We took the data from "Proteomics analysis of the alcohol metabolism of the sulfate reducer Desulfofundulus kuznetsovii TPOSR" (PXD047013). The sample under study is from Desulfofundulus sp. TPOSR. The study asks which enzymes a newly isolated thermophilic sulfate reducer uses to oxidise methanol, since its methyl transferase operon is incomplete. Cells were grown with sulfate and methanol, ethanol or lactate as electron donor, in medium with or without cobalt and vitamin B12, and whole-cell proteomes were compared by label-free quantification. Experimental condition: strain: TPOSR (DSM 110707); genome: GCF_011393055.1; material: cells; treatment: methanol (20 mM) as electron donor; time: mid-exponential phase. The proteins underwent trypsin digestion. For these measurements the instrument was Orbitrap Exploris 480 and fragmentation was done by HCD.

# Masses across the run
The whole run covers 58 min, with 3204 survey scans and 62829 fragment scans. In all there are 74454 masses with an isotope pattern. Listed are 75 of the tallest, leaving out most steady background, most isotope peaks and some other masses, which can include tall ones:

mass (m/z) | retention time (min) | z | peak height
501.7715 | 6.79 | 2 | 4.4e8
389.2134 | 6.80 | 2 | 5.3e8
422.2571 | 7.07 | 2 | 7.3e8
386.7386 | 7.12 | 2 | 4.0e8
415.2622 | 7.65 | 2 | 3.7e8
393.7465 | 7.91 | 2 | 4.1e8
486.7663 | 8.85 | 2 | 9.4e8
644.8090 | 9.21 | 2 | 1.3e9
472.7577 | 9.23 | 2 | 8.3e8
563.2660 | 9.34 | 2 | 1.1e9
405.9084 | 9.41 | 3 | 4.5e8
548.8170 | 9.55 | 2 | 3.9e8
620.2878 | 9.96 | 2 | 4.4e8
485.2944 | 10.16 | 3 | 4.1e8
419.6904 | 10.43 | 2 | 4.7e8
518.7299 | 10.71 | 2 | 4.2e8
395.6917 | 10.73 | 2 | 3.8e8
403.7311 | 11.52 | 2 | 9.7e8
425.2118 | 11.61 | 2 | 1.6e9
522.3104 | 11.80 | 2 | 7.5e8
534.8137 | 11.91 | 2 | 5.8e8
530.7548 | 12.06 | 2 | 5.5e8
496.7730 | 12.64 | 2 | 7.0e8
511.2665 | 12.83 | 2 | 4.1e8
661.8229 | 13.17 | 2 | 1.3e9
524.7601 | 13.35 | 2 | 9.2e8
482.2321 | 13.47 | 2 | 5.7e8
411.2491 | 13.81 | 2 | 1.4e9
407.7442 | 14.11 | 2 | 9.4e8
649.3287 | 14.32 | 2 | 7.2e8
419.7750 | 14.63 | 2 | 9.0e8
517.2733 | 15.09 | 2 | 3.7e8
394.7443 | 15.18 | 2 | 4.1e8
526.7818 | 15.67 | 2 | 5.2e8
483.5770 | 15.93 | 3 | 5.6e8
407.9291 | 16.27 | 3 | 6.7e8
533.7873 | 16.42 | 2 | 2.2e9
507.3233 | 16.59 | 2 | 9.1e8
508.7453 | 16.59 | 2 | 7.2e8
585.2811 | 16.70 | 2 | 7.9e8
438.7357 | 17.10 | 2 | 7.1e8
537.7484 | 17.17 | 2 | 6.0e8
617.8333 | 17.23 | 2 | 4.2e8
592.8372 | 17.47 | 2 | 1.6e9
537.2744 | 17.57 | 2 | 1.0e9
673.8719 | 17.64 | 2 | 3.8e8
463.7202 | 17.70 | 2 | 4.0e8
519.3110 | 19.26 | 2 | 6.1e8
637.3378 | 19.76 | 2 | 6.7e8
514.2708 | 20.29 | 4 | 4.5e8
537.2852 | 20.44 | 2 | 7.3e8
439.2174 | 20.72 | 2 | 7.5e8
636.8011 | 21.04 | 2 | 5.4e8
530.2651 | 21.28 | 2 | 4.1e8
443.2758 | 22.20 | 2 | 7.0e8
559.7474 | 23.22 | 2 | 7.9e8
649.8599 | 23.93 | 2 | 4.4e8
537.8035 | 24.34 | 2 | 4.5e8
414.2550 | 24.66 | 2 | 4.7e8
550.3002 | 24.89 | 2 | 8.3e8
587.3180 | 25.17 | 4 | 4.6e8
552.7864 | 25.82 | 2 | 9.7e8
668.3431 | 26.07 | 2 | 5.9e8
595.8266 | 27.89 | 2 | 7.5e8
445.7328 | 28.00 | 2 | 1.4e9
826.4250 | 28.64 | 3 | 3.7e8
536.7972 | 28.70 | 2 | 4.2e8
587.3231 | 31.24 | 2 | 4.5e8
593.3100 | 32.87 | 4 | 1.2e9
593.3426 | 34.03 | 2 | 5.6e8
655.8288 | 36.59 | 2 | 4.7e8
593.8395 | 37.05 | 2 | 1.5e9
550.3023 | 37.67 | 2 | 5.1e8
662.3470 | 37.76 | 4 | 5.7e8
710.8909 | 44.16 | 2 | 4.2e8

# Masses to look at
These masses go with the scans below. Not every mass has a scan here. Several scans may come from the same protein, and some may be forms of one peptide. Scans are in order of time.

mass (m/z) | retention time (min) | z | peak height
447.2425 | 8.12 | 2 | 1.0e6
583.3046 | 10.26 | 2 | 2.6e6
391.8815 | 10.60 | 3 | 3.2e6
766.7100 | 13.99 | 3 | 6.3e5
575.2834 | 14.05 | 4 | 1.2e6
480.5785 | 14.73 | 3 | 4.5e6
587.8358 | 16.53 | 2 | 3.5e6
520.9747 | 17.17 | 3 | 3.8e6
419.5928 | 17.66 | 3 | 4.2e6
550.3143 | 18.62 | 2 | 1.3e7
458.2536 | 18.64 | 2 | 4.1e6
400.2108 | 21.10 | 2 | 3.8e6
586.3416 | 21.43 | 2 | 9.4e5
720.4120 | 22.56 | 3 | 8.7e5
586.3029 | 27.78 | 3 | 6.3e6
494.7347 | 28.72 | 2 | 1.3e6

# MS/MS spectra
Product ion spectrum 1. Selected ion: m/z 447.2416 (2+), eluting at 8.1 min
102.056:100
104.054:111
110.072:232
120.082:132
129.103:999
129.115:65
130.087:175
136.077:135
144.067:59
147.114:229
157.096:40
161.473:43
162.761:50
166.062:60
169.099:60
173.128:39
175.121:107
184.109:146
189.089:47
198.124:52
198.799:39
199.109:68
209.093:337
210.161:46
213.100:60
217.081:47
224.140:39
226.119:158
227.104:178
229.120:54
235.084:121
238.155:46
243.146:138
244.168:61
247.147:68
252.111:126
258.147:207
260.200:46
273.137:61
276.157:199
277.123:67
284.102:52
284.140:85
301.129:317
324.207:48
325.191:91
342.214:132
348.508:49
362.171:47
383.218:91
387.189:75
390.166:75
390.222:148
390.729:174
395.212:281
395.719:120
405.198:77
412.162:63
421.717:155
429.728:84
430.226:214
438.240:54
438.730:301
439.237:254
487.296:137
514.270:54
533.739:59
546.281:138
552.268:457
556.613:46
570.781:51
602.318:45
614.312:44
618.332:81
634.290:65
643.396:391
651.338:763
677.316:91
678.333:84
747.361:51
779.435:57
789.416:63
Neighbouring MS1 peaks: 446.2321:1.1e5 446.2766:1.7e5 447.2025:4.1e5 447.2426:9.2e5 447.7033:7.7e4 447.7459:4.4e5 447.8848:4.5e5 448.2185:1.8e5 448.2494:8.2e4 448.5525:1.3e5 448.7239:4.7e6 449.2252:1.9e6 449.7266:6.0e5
Fragment annotation: y1-H2O at 129.103 | y5 at 651.338 | y4 at 552.268 | prec-NH3^2 at 438.730 | y1 at 147.114 | y2-H2O at 258.147 | y2 at 276.157 | y1-NH3 at 130.087 | b2-NH3 at 226.119 | y6^2 at 390.222 | b2 at 243.146 | imm F at 120.082 | b3 at 342.214 | imm E at 102.056 | b3-NH3 at 325.191 | b5 at 618.332 | y3 at 405.198 | y3-H2O at 387.189 | y6 at 779.435 | prec-H2O^2 at 438.240 | b6 at 747.361 | b3-H2O at 324.207
Putative peptide: NKVFEEK (prob. 0.99)
Source protein: Lysine--tRNA ligase (lysS, A0A1M6JXT7, Desulfofundulus thermosubterraneus)

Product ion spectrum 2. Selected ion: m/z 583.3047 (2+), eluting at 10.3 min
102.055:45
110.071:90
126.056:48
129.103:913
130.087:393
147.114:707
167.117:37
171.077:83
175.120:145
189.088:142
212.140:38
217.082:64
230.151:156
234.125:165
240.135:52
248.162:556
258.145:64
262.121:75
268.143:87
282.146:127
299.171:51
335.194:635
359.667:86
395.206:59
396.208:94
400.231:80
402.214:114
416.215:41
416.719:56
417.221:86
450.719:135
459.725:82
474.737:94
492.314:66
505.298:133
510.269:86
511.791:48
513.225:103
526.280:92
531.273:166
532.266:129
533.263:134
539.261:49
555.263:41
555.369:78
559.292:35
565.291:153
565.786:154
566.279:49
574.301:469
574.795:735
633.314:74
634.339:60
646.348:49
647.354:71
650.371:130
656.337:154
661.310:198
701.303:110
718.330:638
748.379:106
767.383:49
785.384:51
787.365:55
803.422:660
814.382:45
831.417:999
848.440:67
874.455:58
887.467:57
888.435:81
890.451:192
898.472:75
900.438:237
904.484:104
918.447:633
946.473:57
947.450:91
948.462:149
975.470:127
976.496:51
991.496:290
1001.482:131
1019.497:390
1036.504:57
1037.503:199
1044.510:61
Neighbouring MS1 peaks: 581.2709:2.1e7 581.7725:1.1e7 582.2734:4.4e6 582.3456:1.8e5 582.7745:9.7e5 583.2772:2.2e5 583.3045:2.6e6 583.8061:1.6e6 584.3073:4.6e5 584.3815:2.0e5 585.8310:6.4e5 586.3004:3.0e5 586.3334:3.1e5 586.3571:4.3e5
Fragment annotation: b7 at 831.417 | y1-H2O at 129.103 | prec-NH3^2 at 574.795 | y1 at 147.114 | a7 at 803.422 | b6 at 718.330 | y3 at 335.194 | b8 at 918.447 | y2 at 248.162 | prec-H2O^2 at 574.301 | y1-NH3 at 130.087 | b9 at 1019.497 | a9 at 991.496 | b8-H2O at 900.438 | b5 at 661.310 | a8 at 890.451 | a2 at 234.125 | y2-H2O at 230.151 | int ST at 189.088 | b8-H2O^2 at 450.719 | y5 at 505.298 | b9-H2O at 1001.482 | b4 at 532.266 | b6-NH3 at 701.303 | y7 at 748.379 | y8 at 904.484 | y9^2 at 526.280 | b6^2 at 359.667 | int ST-H2O at 171.077 | b8^2 at 459.725 | b2 at 262.121 | a5 at 633.314 | int GIS at 258.145 | y6 at 634.339 | y8-NH3 at 887.467 | int GIS-H2O at 240.135 | imm E at 102.055 | b7-NH3 at 814.382 | b7^2 at 416.215
Putative peptide: NFRNEGISTK (prob. 0.99)
Source protein: Lysine--tRNA ligase (lysS, A0A1M6JXT7, Desulfofundulus thermosubterraneus)

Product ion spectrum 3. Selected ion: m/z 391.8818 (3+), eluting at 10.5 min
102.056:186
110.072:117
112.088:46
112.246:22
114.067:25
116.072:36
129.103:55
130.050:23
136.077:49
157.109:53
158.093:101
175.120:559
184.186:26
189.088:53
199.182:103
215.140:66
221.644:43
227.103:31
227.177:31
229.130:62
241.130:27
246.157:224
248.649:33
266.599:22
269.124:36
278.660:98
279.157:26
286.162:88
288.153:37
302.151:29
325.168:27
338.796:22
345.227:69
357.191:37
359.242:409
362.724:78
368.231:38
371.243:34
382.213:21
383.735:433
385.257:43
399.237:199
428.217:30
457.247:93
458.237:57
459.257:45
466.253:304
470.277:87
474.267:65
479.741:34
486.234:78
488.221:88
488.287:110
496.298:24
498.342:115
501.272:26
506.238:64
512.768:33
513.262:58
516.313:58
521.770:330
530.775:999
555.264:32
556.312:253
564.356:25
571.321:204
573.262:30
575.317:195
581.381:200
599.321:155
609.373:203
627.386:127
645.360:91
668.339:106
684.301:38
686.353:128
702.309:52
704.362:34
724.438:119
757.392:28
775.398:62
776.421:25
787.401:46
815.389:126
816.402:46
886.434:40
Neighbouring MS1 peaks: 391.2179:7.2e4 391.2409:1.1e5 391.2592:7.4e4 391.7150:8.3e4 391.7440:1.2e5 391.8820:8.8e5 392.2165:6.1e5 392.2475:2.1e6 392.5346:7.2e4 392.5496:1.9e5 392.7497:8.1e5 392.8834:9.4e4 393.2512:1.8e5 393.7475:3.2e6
Fragment annotation: y9^2 at 530.775 | y1 at 175.120 | y3 at 359.242 | y9-H2O^2 at 521.770 | y8^2 at 466.253 | y2 at 246.157 | a5 at 571.321 | b3 at 399.237 | y5 at 575.317 | imm E at 102.056 | b5 at 599.321 | b6 at 686.353 | b7 at 815.389 | y4 at 488.287 | b6-H2O at 668.339 | y1-NH3 at 158.093 | y8-H2O^2 at 457.247 | b4 at 470.277 | int ERAE at 486.234 | a2 at 215.140 | y7 at 775.398 | y2-NH3 at 229.130 | y1-H2O at 157.109 | imm R-NH3 at 112.088 | a7 at 787.401 | int ERA at 357.191 | a3 at 371.243 | y6 at 704.362 | y7-H2O at 757.392 | y5-H2O^2 at 279.157 | b3-NH3 at 382.213
Putative peptide: LERAESELAR (prob. 0.99)
Source protein: Cell division protein SepF (sepF, A0A1M6CFT1, Desulfofundulus thermosubterraneus)

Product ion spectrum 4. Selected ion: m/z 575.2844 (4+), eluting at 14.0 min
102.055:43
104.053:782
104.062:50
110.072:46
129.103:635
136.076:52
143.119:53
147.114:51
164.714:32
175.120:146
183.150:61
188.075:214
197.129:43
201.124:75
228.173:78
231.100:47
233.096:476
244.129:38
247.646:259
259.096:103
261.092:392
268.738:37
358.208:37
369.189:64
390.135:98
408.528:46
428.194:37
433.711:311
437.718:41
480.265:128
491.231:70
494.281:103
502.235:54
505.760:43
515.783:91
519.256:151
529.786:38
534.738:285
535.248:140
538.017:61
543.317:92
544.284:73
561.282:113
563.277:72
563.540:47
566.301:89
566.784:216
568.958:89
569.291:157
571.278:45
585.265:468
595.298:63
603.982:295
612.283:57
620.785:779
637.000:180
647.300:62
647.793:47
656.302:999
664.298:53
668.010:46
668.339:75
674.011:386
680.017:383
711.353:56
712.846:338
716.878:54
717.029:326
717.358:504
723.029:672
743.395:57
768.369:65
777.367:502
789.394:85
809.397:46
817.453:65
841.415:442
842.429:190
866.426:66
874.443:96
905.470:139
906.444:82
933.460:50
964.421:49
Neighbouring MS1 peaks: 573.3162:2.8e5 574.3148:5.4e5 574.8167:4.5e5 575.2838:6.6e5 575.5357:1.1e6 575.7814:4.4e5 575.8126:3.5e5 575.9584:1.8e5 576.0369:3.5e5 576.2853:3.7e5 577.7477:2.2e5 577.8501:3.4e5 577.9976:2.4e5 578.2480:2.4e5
Fragment annotation: y11^2 at 656.302 | imm M at 104.053 | y10^2 at 620.785 | y18^3 at 723.029 | y13^2 at 777.367 | a2 at 233.096 | y9^2 at 585.265 | y14^2 at 841.415 | b2 at 261.092 | y17^3 at 680.017 | y12^2 at 712.846 | y6^2 at 433.711 | y15^3 at 603.982 | y8^2 at 534.738 | y3^2 at 247.646 | y16^3 at 637.000 | y1 at 175.120 | y15^2 at 905.470 | y14^3 at 561.282 | y3 at 494.281 | int EE at 259.096 | b3 at 390.135 | b7 at 874.443 | int VK at 228.173 | y7^2 at 491.231 | y6 at 866.426 | y13-H2O^2 at 768.369 | y5^2 at 369.189 | y11-H2O^2 at 647.300 | imm Y at 136.076 | y7-NH3 at 964.421 | y11-NH3^2 at 647.793 | int EE-CO at 231.100 | imm E at 102.055 | b7^2 at 437.718 | b9^2 at 529.786 | int AAT at 244.129
Putative peptide: MEEVKKEIAATSDEQDYRR (prob. 0.99)
Source protein: DUF1640 domain-containing protein (GFC01_01410, A0A6N7IMW1, Desulfofundulus thermobenzoicus)

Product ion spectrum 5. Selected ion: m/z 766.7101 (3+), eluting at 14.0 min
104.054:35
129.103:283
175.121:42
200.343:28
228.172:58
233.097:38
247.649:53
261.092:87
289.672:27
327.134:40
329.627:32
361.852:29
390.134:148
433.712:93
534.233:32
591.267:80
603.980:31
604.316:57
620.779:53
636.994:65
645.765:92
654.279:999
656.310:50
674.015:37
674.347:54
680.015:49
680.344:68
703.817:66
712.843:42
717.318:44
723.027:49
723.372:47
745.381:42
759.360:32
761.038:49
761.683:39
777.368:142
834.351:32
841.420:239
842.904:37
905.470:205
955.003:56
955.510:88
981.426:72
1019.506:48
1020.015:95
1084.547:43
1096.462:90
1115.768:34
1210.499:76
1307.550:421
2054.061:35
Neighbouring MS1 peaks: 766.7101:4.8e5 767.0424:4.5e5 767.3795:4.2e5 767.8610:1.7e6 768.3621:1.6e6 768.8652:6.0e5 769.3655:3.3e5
Same neutral mass as scan 4, in a different charge state and at about the same time. Recurring here: that scan's y10^2, y11^2, y12^2, y13^2, y14^2, y15^2, y17^3 and y18^3.
Fragment annotation: y14^2 at 841.420 | y15^2 at 905.470 | b3 at 390.134 | y13^2 at 777.368 | y17^2 13C at 1020.015 | y6^2 at 433.712 | y16^2 13C at 955.510 | b2 at 261.092 | y7 at 981.426 | y17^3 13C at 680.344 | y16^2 at 955.003 | y10^2 at 620.779 | y3^2 at 247.649 | y11^2 at 656.310 | y18^3 at 723.027 | y17^3 at 680.015 | prec-NH3^3 at 761.038 | y17^2 at 1019.506 | b6 at 745.381 | y1 at 175.121 | y12^2 at 712.843 | a2 at 233.097 | imm M at 104.054
Putative peptide: MEEVKKEIAATSDEQDYRR (prob. 0.99)
Source protein: DUF1640 domain-containing protein (GFC01_01410, A0A6N7IMW1, Desulfofundulus thermobenzoicus)

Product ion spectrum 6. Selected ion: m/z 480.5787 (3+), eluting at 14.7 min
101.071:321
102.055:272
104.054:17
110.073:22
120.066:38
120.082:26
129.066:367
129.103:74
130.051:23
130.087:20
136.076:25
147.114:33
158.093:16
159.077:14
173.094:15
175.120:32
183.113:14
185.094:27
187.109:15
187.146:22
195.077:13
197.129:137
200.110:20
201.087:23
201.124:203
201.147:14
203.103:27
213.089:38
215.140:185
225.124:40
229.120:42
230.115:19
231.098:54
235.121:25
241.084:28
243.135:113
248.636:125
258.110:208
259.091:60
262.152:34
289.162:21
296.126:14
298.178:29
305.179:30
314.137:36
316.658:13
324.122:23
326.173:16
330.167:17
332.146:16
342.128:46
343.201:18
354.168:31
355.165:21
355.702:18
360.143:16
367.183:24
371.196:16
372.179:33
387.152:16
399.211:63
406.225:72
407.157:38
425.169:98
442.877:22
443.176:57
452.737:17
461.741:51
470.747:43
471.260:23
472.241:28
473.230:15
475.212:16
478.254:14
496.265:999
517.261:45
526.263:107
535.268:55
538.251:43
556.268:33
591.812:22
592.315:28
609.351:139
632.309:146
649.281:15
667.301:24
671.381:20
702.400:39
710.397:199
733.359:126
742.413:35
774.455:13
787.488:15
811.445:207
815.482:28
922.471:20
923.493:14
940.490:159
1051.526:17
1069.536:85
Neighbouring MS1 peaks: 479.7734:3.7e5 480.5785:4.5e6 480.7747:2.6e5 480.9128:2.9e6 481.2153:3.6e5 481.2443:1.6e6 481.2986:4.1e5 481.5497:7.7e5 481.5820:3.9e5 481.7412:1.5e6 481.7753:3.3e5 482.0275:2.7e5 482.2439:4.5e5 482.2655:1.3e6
Fragment annotation: y4 at 496.265 | b2 at 129.066 | a2 at 101.071 | imm E at 102.055 | b3 at 258.110 | y7 at 811.445 | y6 at 710.397 | int TL at 215.140 | y8 at 940.490 | y5 at 609.351 | int TL-H2O at 197.129 | y4^2 at 248.636 | int EI at 243.135 | y9-H2O^2 at 526.263 | y9 at 1069.536 | y7^2 at 406.225 | y3 at 399.211 | y9^2 at 535.268 | int ET at 231.098 | y8-H2O^2 at 461.741 | int EET-H2O at 342.128 | y8^2 at 470.747 | int EI-H2O at 225.124 | int ET-H2O at 213.089 | int ETT-H2O at 314.137 | y2 at 262.152 | int EIE at 372.179 | y1 at 175.120 | int EIE-H2O at 354.168 | y5^2 at 305.179 | y10^2 13C at 592.315 | int TT-H2O at 185.094 | int TT at 203.103 | int PH at 235.121 | int AE at 201.087 | int TL-CO at 187.146 | imm H at 110.073 | y10^2 at 591.812 | y8-H2O at 922.471 | y3^2 at 200.110 | a3 at 230.115 | a4 at 343.201 | y6^2 at 355.702 | y9-H2O at 1051.526 | y1-NH3 at 158.093 | int EET at 360.143 | int ETT at 332.146 | b4 at 371.196 | int AE-CO at 173.094 | int IEET at 473.230 | y4-H2O at 478.254
Putative peptide: GAEIEETTLPHSR (prob. 0.99)
Source protein: a variant or close relative of Glutamyl-tRNA(Gln) amidotransferase subunit A (gatA, A0A1M6ITT8, Desulfofundulus thermosubterraneus)

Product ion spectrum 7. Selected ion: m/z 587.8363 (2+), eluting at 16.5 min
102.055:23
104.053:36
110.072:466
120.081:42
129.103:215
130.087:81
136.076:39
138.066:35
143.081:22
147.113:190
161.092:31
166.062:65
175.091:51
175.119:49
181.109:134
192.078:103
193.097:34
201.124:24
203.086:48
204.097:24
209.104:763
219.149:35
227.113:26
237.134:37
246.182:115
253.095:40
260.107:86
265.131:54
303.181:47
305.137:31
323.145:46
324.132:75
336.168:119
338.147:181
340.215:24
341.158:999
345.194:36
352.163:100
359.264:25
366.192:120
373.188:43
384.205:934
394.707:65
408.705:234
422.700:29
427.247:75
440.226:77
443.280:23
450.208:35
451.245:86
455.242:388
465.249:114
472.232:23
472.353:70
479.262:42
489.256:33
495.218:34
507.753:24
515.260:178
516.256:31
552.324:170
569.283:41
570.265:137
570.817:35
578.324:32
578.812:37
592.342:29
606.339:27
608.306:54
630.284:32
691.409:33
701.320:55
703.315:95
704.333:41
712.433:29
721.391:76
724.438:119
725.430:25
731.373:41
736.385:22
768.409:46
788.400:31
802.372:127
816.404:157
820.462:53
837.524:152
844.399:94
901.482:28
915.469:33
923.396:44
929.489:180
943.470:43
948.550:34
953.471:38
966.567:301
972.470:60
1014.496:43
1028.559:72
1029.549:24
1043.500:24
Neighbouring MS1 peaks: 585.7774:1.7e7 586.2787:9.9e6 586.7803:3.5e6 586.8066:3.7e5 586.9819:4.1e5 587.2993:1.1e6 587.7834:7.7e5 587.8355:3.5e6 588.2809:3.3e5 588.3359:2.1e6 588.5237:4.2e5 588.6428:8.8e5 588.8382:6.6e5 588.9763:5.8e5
Fragment annotation: b2 at 209.104 | imm H at 110.072 | y8 at 966.567 | b7^2 at 408.705 | y1-H2O at 129.103 | y1 at 147.113 | b3 at 338.147 | b8 at 929.489 | b7 at 816.404 | y7 at 837.524 | a2 at 181.109 | y6 at 724.438 | y2 at 246.182 | b8^2 at 465.249 | b6^2 at 352.163 | b6 at 703.315 | y1-NH3 at 130.087 | b9 at 1028.559 | y4 at 472.353 | int LHDL at 479.262 | y8-H2O at 948.550 | y3 at 359.264 | imm E at 102.055
Putative peptide: AHELHDLLVK (prob. 0.99)
Source protein: Glutamyl-tRNA(Gln) amidotransferase subunit A (gatA, A0A1M6ITT8, Desulfofundulus thermosubterraneus)

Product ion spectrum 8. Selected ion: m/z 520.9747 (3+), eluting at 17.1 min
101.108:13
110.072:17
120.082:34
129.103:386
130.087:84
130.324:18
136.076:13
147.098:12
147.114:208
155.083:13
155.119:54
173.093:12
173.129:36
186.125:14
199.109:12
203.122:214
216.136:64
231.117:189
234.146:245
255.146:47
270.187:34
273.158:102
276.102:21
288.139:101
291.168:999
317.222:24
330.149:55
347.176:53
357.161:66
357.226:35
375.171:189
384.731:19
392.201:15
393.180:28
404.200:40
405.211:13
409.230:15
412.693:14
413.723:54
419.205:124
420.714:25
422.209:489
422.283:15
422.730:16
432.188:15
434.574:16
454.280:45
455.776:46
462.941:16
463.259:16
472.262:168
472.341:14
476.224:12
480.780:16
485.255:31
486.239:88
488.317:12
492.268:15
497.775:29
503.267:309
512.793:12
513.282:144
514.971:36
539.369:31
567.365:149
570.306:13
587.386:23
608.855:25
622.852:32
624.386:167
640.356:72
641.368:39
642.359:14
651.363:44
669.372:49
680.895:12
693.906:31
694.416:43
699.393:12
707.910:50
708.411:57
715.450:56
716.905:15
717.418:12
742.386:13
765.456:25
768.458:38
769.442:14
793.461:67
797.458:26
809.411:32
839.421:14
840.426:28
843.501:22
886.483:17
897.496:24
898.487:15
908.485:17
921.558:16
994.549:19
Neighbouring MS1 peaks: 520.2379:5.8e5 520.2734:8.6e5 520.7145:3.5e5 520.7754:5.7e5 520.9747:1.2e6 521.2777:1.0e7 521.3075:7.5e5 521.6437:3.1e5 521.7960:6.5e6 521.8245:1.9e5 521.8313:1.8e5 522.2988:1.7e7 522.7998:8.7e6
Fragment annotation: y1-H2O at 129.103 | y1 at 147.114 | b5 at 567.365 | y1-NH3 at 130.087 | y5 at 640.356 | b7 at 793.461 | b12^2 13C at 708.411 | b12^2 at 707.910 | b4 at 454.280 | b11^2 at 651.363 | y6 at 768.458 | prec-H2O^3 at 514.971 | a2 at 173.129 | b3 at 357.226 | b10^2 at 622.852 | a5 at 539.369 | y8^2 at 497.775 | y3 at 317.222 | y7 at 897.496 | y8 at 994.549 | y6^2 at 384.731 | imm H at 110.072 | b8 at 921.558 | b11-H2O^2 at 642.359 | imm K at 101.108 | b12-NH3^2 at 699.393 | y11^2 at 680.895
Putative peptide: SLRPLPEKWHGLK (prob. 0.99)
Source protein: a variant or close relative of Lysine--tRNA ligase (lysS, A0A1M6JXT7, Desulfofundulus thermosubterraneus)

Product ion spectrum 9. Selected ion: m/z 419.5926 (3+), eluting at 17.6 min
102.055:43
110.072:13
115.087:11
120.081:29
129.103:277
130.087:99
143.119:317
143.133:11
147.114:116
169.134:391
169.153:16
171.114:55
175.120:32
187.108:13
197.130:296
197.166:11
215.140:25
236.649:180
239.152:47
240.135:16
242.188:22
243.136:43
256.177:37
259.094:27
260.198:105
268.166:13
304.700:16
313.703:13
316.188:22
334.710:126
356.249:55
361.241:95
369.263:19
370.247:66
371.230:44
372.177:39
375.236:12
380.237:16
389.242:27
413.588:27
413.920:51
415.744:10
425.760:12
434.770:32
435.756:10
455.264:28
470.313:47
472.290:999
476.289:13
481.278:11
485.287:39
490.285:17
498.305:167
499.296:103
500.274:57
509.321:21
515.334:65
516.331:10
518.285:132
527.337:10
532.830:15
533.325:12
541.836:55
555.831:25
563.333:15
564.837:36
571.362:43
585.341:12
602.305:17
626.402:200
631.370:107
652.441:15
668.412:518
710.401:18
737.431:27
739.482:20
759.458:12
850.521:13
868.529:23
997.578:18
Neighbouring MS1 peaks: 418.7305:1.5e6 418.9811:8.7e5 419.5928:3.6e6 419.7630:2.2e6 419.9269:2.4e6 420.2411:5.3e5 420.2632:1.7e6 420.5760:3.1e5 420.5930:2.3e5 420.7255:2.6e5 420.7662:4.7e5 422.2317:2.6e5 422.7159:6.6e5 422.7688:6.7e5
Fragment annotation: y1-H2O at 129.103 | b5 at 626.402 | b4 at 498.305 | y4 at 518.285 | y1 at 147.114 | y5 at 631.370 | y2 at 260.198 | b8^2 at 499.296 | y1-NH3 at 130.087 | b6-H2O^2 at 361.241 | b6^2 at 370.247 | y4-H2O at 500.274 | prec-NH3^3 at 413.920 | b2-NH3 at 239.152 | a4 at 470.313 | y3-H2O at 371.230 | imm E at 102.055 | int LEE at 372.177 | b2 at 256.177 | b7^2 at 434.770 | b2-NH3^2 at 120.081 | prec-H2O^3 at 413.588 | y3 at 389.242 | b9^2 at 555.831 | b7 at 868.529 | y5^2 at 316.188 | y2-H2O at 242.188 | b6 at 739.482 | b3 at 369.263 | b8 at 997.578 | b8-H2O^2 at 490.285 | b5-H2O^2 at 304.700 | y6^2 at 380.237 | b5^2 at 313.703 | b7-H2O at 850.521 | y6 at 759.458 | b7-H2O^2 at 425.760 | b4-NH3 at 481.278 | y7-H2O^2 at 435.756
Putative peptide: VRLEKLEELK (prob. 0.99)
Source protein: Lysine--tRNA ligase (lysS, A0A1M6JXT7, Desulfofundulus thermosubterraneus)

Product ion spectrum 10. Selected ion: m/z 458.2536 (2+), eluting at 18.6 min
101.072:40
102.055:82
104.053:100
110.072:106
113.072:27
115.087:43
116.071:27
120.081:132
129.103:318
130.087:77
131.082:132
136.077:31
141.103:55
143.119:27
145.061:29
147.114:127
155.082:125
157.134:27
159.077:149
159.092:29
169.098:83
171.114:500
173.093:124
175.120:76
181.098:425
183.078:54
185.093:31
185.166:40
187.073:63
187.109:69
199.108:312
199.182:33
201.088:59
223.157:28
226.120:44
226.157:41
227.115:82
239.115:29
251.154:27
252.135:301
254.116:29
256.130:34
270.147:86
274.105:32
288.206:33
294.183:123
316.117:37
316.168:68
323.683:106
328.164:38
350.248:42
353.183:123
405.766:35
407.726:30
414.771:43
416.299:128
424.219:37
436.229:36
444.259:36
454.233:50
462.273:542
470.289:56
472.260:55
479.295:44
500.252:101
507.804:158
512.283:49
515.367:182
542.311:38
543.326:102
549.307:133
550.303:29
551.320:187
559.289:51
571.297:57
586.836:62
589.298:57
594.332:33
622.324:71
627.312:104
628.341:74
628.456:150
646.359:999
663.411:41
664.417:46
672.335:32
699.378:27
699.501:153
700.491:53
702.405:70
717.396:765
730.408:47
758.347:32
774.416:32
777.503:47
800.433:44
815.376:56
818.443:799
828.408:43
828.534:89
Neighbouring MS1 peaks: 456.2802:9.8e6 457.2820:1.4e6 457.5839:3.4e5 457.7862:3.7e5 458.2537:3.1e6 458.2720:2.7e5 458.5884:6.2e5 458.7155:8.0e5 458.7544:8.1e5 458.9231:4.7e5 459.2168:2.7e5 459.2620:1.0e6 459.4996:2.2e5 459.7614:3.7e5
Fragment annotation: y6 at 646.359 | y8 at 818.443 | y7 at 717.396 | y4 at 462.273 | a2 at 171.114 | b2-H2O at 181.098 | y1-H2O at 129.103 | b2 at 199.108 | b3-H2O at 252.135 | y5 at 549.307 | imm F at 120.081 | y1 at 147.114 | int TA-H2O at 155.082 | int TA at 173.093 | y2 at 294.183 | int APSP at 353.183 | y6^2 at 323.683 | int PSPAF at 500.252 | b3 at 270.147 | int AP at 169.098 | y1-NH3 at 130.087 | b7 at 622.324 | int PAF at 316.168 | int AP-CO at 141.103 | b5 at 454.233 | y8-H2O at 800.433 | y4-H2O at 444.259 | int APS at 256.130 | int PS at 185.093
Putative peptide: PTAPSPAFK (prob. 0.99)
Source protein: Glutamyl-tRNA(Gln) amidotransferase subunit A (gatA, A0A1M6ITT8, Desulfofundulus thermosubterraneus)

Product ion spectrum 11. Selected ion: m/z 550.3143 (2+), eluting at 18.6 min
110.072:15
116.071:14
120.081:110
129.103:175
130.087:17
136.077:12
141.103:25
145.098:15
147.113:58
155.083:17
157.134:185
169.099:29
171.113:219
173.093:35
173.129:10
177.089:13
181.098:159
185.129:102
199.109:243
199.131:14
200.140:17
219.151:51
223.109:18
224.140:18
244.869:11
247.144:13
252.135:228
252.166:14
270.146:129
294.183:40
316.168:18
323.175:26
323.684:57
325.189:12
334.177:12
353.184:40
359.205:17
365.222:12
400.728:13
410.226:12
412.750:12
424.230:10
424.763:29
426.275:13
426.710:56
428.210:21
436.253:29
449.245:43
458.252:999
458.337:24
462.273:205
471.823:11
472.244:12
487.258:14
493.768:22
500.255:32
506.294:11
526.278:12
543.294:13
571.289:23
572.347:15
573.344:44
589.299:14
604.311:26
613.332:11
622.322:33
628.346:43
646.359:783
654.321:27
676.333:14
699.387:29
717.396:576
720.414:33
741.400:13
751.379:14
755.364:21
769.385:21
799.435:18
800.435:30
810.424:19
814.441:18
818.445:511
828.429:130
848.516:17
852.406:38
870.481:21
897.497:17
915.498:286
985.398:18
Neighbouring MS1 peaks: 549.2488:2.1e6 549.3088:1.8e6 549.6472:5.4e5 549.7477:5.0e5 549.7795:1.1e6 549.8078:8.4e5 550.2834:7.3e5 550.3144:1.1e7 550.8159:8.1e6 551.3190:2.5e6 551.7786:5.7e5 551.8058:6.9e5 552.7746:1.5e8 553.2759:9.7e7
Against scan 10, the neutral mass is about 184.12 Da heavier. The two peak together, so the shorter may have broken off the longer in the ion source. Shared peaks include scan 10's y1, y2, y4, y6, y6^2, y7 and y8.
Fragment annotation: y9^2 at 458.252 | y6 at 646.359 | y7 at 717.396 | y8 at 818.445 | y9 at 915.498 | int PT at 199.109 | int APT-H2O at 252.135 | int PT-CO at 171.113 | y4 at 462.273 | a2 at 157.134 | y1-H2O at 129.103 | int PT-H2O at 181.098 | int APT at 270.146 | imm F at 120.081 | b2 at 185.129 | y1 at 147.113 | y6^2 at 323.684 | y6-H2O at 628.346 | y9-H2O^2 at 449.245 | y2 at 294.183 | int APSP at 353.184 | int TA at 173.093 | int PSPAF at 500.255 | y8-H2O at 800.435 | y7-H2O at 699.387 | int AP at 169.099 | b5-H2O at 436.253 | int AP-CO at 141.103 | y10^2 at 493.768 | int PAF at 316.168 | int TA-H2O at 155.083 | y1-NH3 at 130.087 | y7^2 at 359.205 | int TA-CO at 145.098 | y3 at 365.222
Putative peptide: LAPTAPSPAFK (prob. 0.99)
Source protein: Glutamyl-tRNA(Gln) amidotransferase subunit A (gatA, A0A1M6ITT8, Desulfofundulus thermosubterraneus)

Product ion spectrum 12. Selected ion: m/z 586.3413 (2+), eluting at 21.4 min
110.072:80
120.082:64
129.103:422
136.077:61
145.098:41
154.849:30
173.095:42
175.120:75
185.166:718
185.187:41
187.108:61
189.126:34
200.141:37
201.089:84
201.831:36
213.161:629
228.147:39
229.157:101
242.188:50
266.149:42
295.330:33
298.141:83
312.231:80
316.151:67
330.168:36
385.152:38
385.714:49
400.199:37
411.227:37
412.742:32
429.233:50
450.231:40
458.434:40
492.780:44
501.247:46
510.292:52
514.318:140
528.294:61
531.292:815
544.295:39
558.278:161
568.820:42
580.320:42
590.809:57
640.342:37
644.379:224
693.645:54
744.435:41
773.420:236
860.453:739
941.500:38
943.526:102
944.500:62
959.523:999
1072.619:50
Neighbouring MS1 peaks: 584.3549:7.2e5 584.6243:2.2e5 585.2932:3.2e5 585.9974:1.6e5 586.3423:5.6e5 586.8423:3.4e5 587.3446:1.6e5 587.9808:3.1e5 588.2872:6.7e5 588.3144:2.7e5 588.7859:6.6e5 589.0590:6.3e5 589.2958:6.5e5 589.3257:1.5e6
Fragment annotation: y9 at 959.523 | y5 at 531.292 | y8 at 860.453 | a2 at 185.166 | b2 at 213.161 | y7 at 773.420 | y6 at 644.379 | int VSE-H2O at 298.141 | b3 at 312.231 | y1 at 175.120 | int VSE at 316.151 | y10-NH3^2 at 528.294 | int VS at 187.108 | b5-H2O at 510.292 | int IVSE at 429.233 | y5^2 at 266.149 | int SEI at 330.168
Putative peptide: VIVSEIPGTTR (prob. 0.99)
Source protein: GTPase Der (der, A0A1M6HI65, Desulfofundulus thermosubterraneus)

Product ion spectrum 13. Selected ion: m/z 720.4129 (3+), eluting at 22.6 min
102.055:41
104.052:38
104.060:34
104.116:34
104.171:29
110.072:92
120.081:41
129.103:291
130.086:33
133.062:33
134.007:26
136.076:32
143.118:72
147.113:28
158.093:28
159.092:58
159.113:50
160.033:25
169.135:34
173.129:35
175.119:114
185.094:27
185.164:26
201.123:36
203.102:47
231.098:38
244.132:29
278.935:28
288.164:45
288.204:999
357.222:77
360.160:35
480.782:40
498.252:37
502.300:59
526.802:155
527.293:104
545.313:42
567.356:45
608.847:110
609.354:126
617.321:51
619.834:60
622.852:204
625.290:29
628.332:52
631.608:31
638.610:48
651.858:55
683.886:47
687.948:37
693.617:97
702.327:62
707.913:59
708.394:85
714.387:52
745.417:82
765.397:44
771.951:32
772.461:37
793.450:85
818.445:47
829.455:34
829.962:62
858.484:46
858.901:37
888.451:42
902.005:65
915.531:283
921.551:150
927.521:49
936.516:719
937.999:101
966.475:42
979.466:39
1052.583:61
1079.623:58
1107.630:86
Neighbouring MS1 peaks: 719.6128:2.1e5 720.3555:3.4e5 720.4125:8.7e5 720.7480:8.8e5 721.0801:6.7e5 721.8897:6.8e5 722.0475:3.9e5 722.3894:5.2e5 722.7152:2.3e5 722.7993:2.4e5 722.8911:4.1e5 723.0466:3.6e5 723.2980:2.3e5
Compared with scan 8, the neutral mass is about 598.31 Da heavier. The peaks in common include that scan's b3, b5, b7, b8, b10^2 and b12^2. Shifted by that mass, divided by the ion's charge: that scan's y1 to 745.417 (y6 here), y3 to 915.531 (y8 here), y6^2 to 683.886 (y11^2 here).
Fragment annotation: y2 at 288.204 | b16^2 at 936.516 | y8 at 915.531 | b10^2 at 622.852 | y9^2 at 526.802 | b8 at 921.551 | y1 at 175.119 | imm H at 110.072 | b9 at 1107.630 | b7 at 793.450 | y6 at 745.417 | b3 at 357.222 | y15^2 at 902.005 | b14^2 13C at 829.962 | y9 at 1052.583 | y10^2 at 619.834 | b12^2 at 707.913 | y4 at 502.300 | imm W at 159.092 | y5 at 617.321 | b16-H2O^2 at 927.521 | y11^2 at 683.886 | b5 at 567.356 | b9-H2O^2 at 545.313 | imm E at 102.055 | b2 at 201.123 | a2 at 173.129 | b14^2 at 829.455 | b13^2 at 771.951 | y1-NH3 at 158.093
Putative peptide: SLRPLPEKWHGLKDVDLR (prob. 0.99)
Source protein: a variant or close relative of Lysine--tRNA ligase (lysS, A0A1M6JXT7, Desulfofundulus thermosubterraneus)

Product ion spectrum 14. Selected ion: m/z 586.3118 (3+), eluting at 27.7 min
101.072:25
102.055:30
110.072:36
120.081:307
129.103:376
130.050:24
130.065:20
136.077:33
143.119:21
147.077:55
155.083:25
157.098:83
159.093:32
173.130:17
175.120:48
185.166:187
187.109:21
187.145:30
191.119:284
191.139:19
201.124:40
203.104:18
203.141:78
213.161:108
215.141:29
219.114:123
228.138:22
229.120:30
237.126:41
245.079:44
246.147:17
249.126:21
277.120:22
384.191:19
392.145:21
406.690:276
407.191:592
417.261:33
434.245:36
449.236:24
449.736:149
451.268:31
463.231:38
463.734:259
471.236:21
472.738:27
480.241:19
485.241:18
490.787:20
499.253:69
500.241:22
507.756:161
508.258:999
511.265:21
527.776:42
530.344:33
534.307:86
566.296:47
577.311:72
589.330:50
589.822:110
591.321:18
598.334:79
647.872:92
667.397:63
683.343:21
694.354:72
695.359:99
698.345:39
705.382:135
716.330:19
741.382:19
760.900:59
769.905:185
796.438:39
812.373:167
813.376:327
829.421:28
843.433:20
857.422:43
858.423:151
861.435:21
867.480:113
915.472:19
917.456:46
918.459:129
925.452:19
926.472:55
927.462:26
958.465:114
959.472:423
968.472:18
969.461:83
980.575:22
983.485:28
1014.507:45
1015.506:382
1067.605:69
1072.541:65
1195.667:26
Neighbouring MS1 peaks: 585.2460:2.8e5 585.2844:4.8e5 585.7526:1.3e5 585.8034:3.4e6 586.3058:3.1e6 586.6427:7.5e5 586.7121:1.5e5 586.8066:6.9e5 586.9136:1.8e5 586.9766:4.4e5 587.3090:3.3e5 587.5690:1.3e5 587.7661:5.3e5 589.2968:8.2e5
Fragment annotation: imm F at 120.081 | a2 at 191.119 | y13^2 at 769.905 | y12^2 at 705.382 | b2 at 219.114 | y7 at 867.480 | y10-NH3^2 at 589.822 | y11^2 at 647.872 | y9^2 at 534.307 | y10^2 at 598.334 | y9 at 1067.605 | y5 at 667.397 | y13-H2O^2 at 760.900 | y10-H2O^2 at 589.330 | y1 at 175.120 | y6 at 796.438 | imm H at 110.072 | y7^2 at 434.245 | y4 at 530.344 | y3 at 417.261 | imm E at 102.055 | y10 at 1195.667 | imm Q at 101.072 | y8 at 980.575 | int FED at 392.145 | y8^2 at 490.787 | y14^2 at 843.433
Putative peptide: AFEDVQSIAEHLKNR (prob. 0.90)
Source protein: Cell division protein SepF (sepF, A0A1M6CFT1, Desulfofundulus thermosubterraneus)

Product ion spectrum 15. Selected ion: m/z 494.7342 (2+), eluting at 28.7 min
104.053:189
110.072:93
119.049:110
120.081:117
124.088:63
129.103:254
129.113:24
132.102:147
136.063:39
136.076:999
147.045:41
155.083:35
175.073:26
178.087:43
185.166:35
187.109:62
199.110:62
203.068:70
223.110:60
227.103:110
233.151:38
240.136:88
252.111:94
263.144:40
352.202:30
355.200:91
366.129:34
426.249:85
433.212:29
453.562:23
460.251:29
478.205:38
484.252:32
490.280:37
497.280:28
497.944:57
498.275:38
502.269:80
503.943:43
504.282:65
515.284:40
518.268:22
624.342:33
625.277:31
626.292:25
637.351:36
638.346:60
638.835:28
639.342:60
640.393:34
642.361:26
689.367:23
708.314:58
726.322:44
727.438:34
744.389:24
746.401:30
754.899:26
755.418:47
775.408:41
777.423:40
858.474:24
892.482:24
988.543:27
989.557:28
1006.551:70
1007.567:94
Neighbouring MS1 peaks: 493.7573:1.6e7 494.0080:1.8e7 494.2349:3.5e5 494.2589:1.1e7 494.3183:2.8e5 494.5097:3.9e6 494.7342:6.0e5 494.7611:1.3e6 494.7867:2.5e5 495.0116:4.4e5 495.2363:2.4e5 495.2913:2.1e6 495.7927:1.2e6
Fragment annotation: imm M at 104.053 | y1 at 132.102 | imm F at 120.081 | b2 at 252.111 | imm H at 110.072 | b6-H2O at 708.314 | b6 at 726.322 | y2 at 263.144 | b4 at 478.205 | b5 at 625.277
Putative peptide: HNPEFTML (prob. 0.70)
Source protein: Lysine--tRNA ligase (lysS, A0A1M6JXT7, Desulfofundulus thermosubterraneus), if the peptide is right

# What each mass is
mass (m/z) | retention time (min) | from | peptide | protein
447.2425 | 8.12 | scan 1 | NKVFEEK | lysS
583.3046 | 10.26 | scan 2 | NFRNEGISTK | lysS
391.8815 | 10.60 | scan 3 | LERAESELAR | sepF
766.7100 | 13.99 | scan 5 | MEEVKKEIAATSDEQDYRR | DUF1640 domain-containing protein (A0A6N7IMW1)
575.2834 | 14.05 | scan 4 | MEEVKKEIAATSDEQDYRR | DUF1640 domain-containing protein (A0A6N7IMW1)
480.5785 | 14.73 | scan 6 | GAEIEETTLPHSR | a variant or close relative of gatA
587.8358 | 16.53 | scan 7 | AHELHDLLVK | gatA
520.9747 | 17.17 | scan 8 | SLRPLPEKWHGLK | a variant or close relative of lysS
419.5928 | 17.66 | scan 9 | VRLEKLEELK | lysS
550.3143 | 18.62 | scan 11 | LAPTAPSPAFK | gatA
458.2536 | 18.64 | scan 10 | PTAPSPAFK | gatA
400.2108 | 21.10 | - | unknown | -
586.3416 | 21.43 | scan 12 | VIVSEIPGTTR | der
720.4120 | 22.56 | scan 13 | SLRPLPEKWHGLKDVDLR | a variant or close relative of lysS
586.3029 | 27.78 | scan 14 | AFEDVQSIAEHLKNR | sepF
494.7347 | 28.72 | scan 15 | HNPEFTML (uncertain) | lysS, if the peptide is right

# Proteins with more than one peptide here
- Scans 1, 2, 8, 9 and 13: 5 peptides of Lysine--tRNA ligase (lysS, A0A1M6JXT7, Desulfofundulus thermosubterraneus) or of its close relatives. Scan 15 may belong here too.
- Scans 3 and 14: 2 peptides of Cell division protein SepF (sepF, A0A1M6CFT1, Desulfofundulus thermosubterraneus). These scans cover residues 61-75 and 82-91 of its 143 residues.
- Scans 6, 7, 10 and 11: 4 peptides of Glutamyl-tRNA(Gln) amidotransferase subunit A (gatA, A0A1M6ITT8, Desulfofundulus thermosubterraneus) or of its close relatives.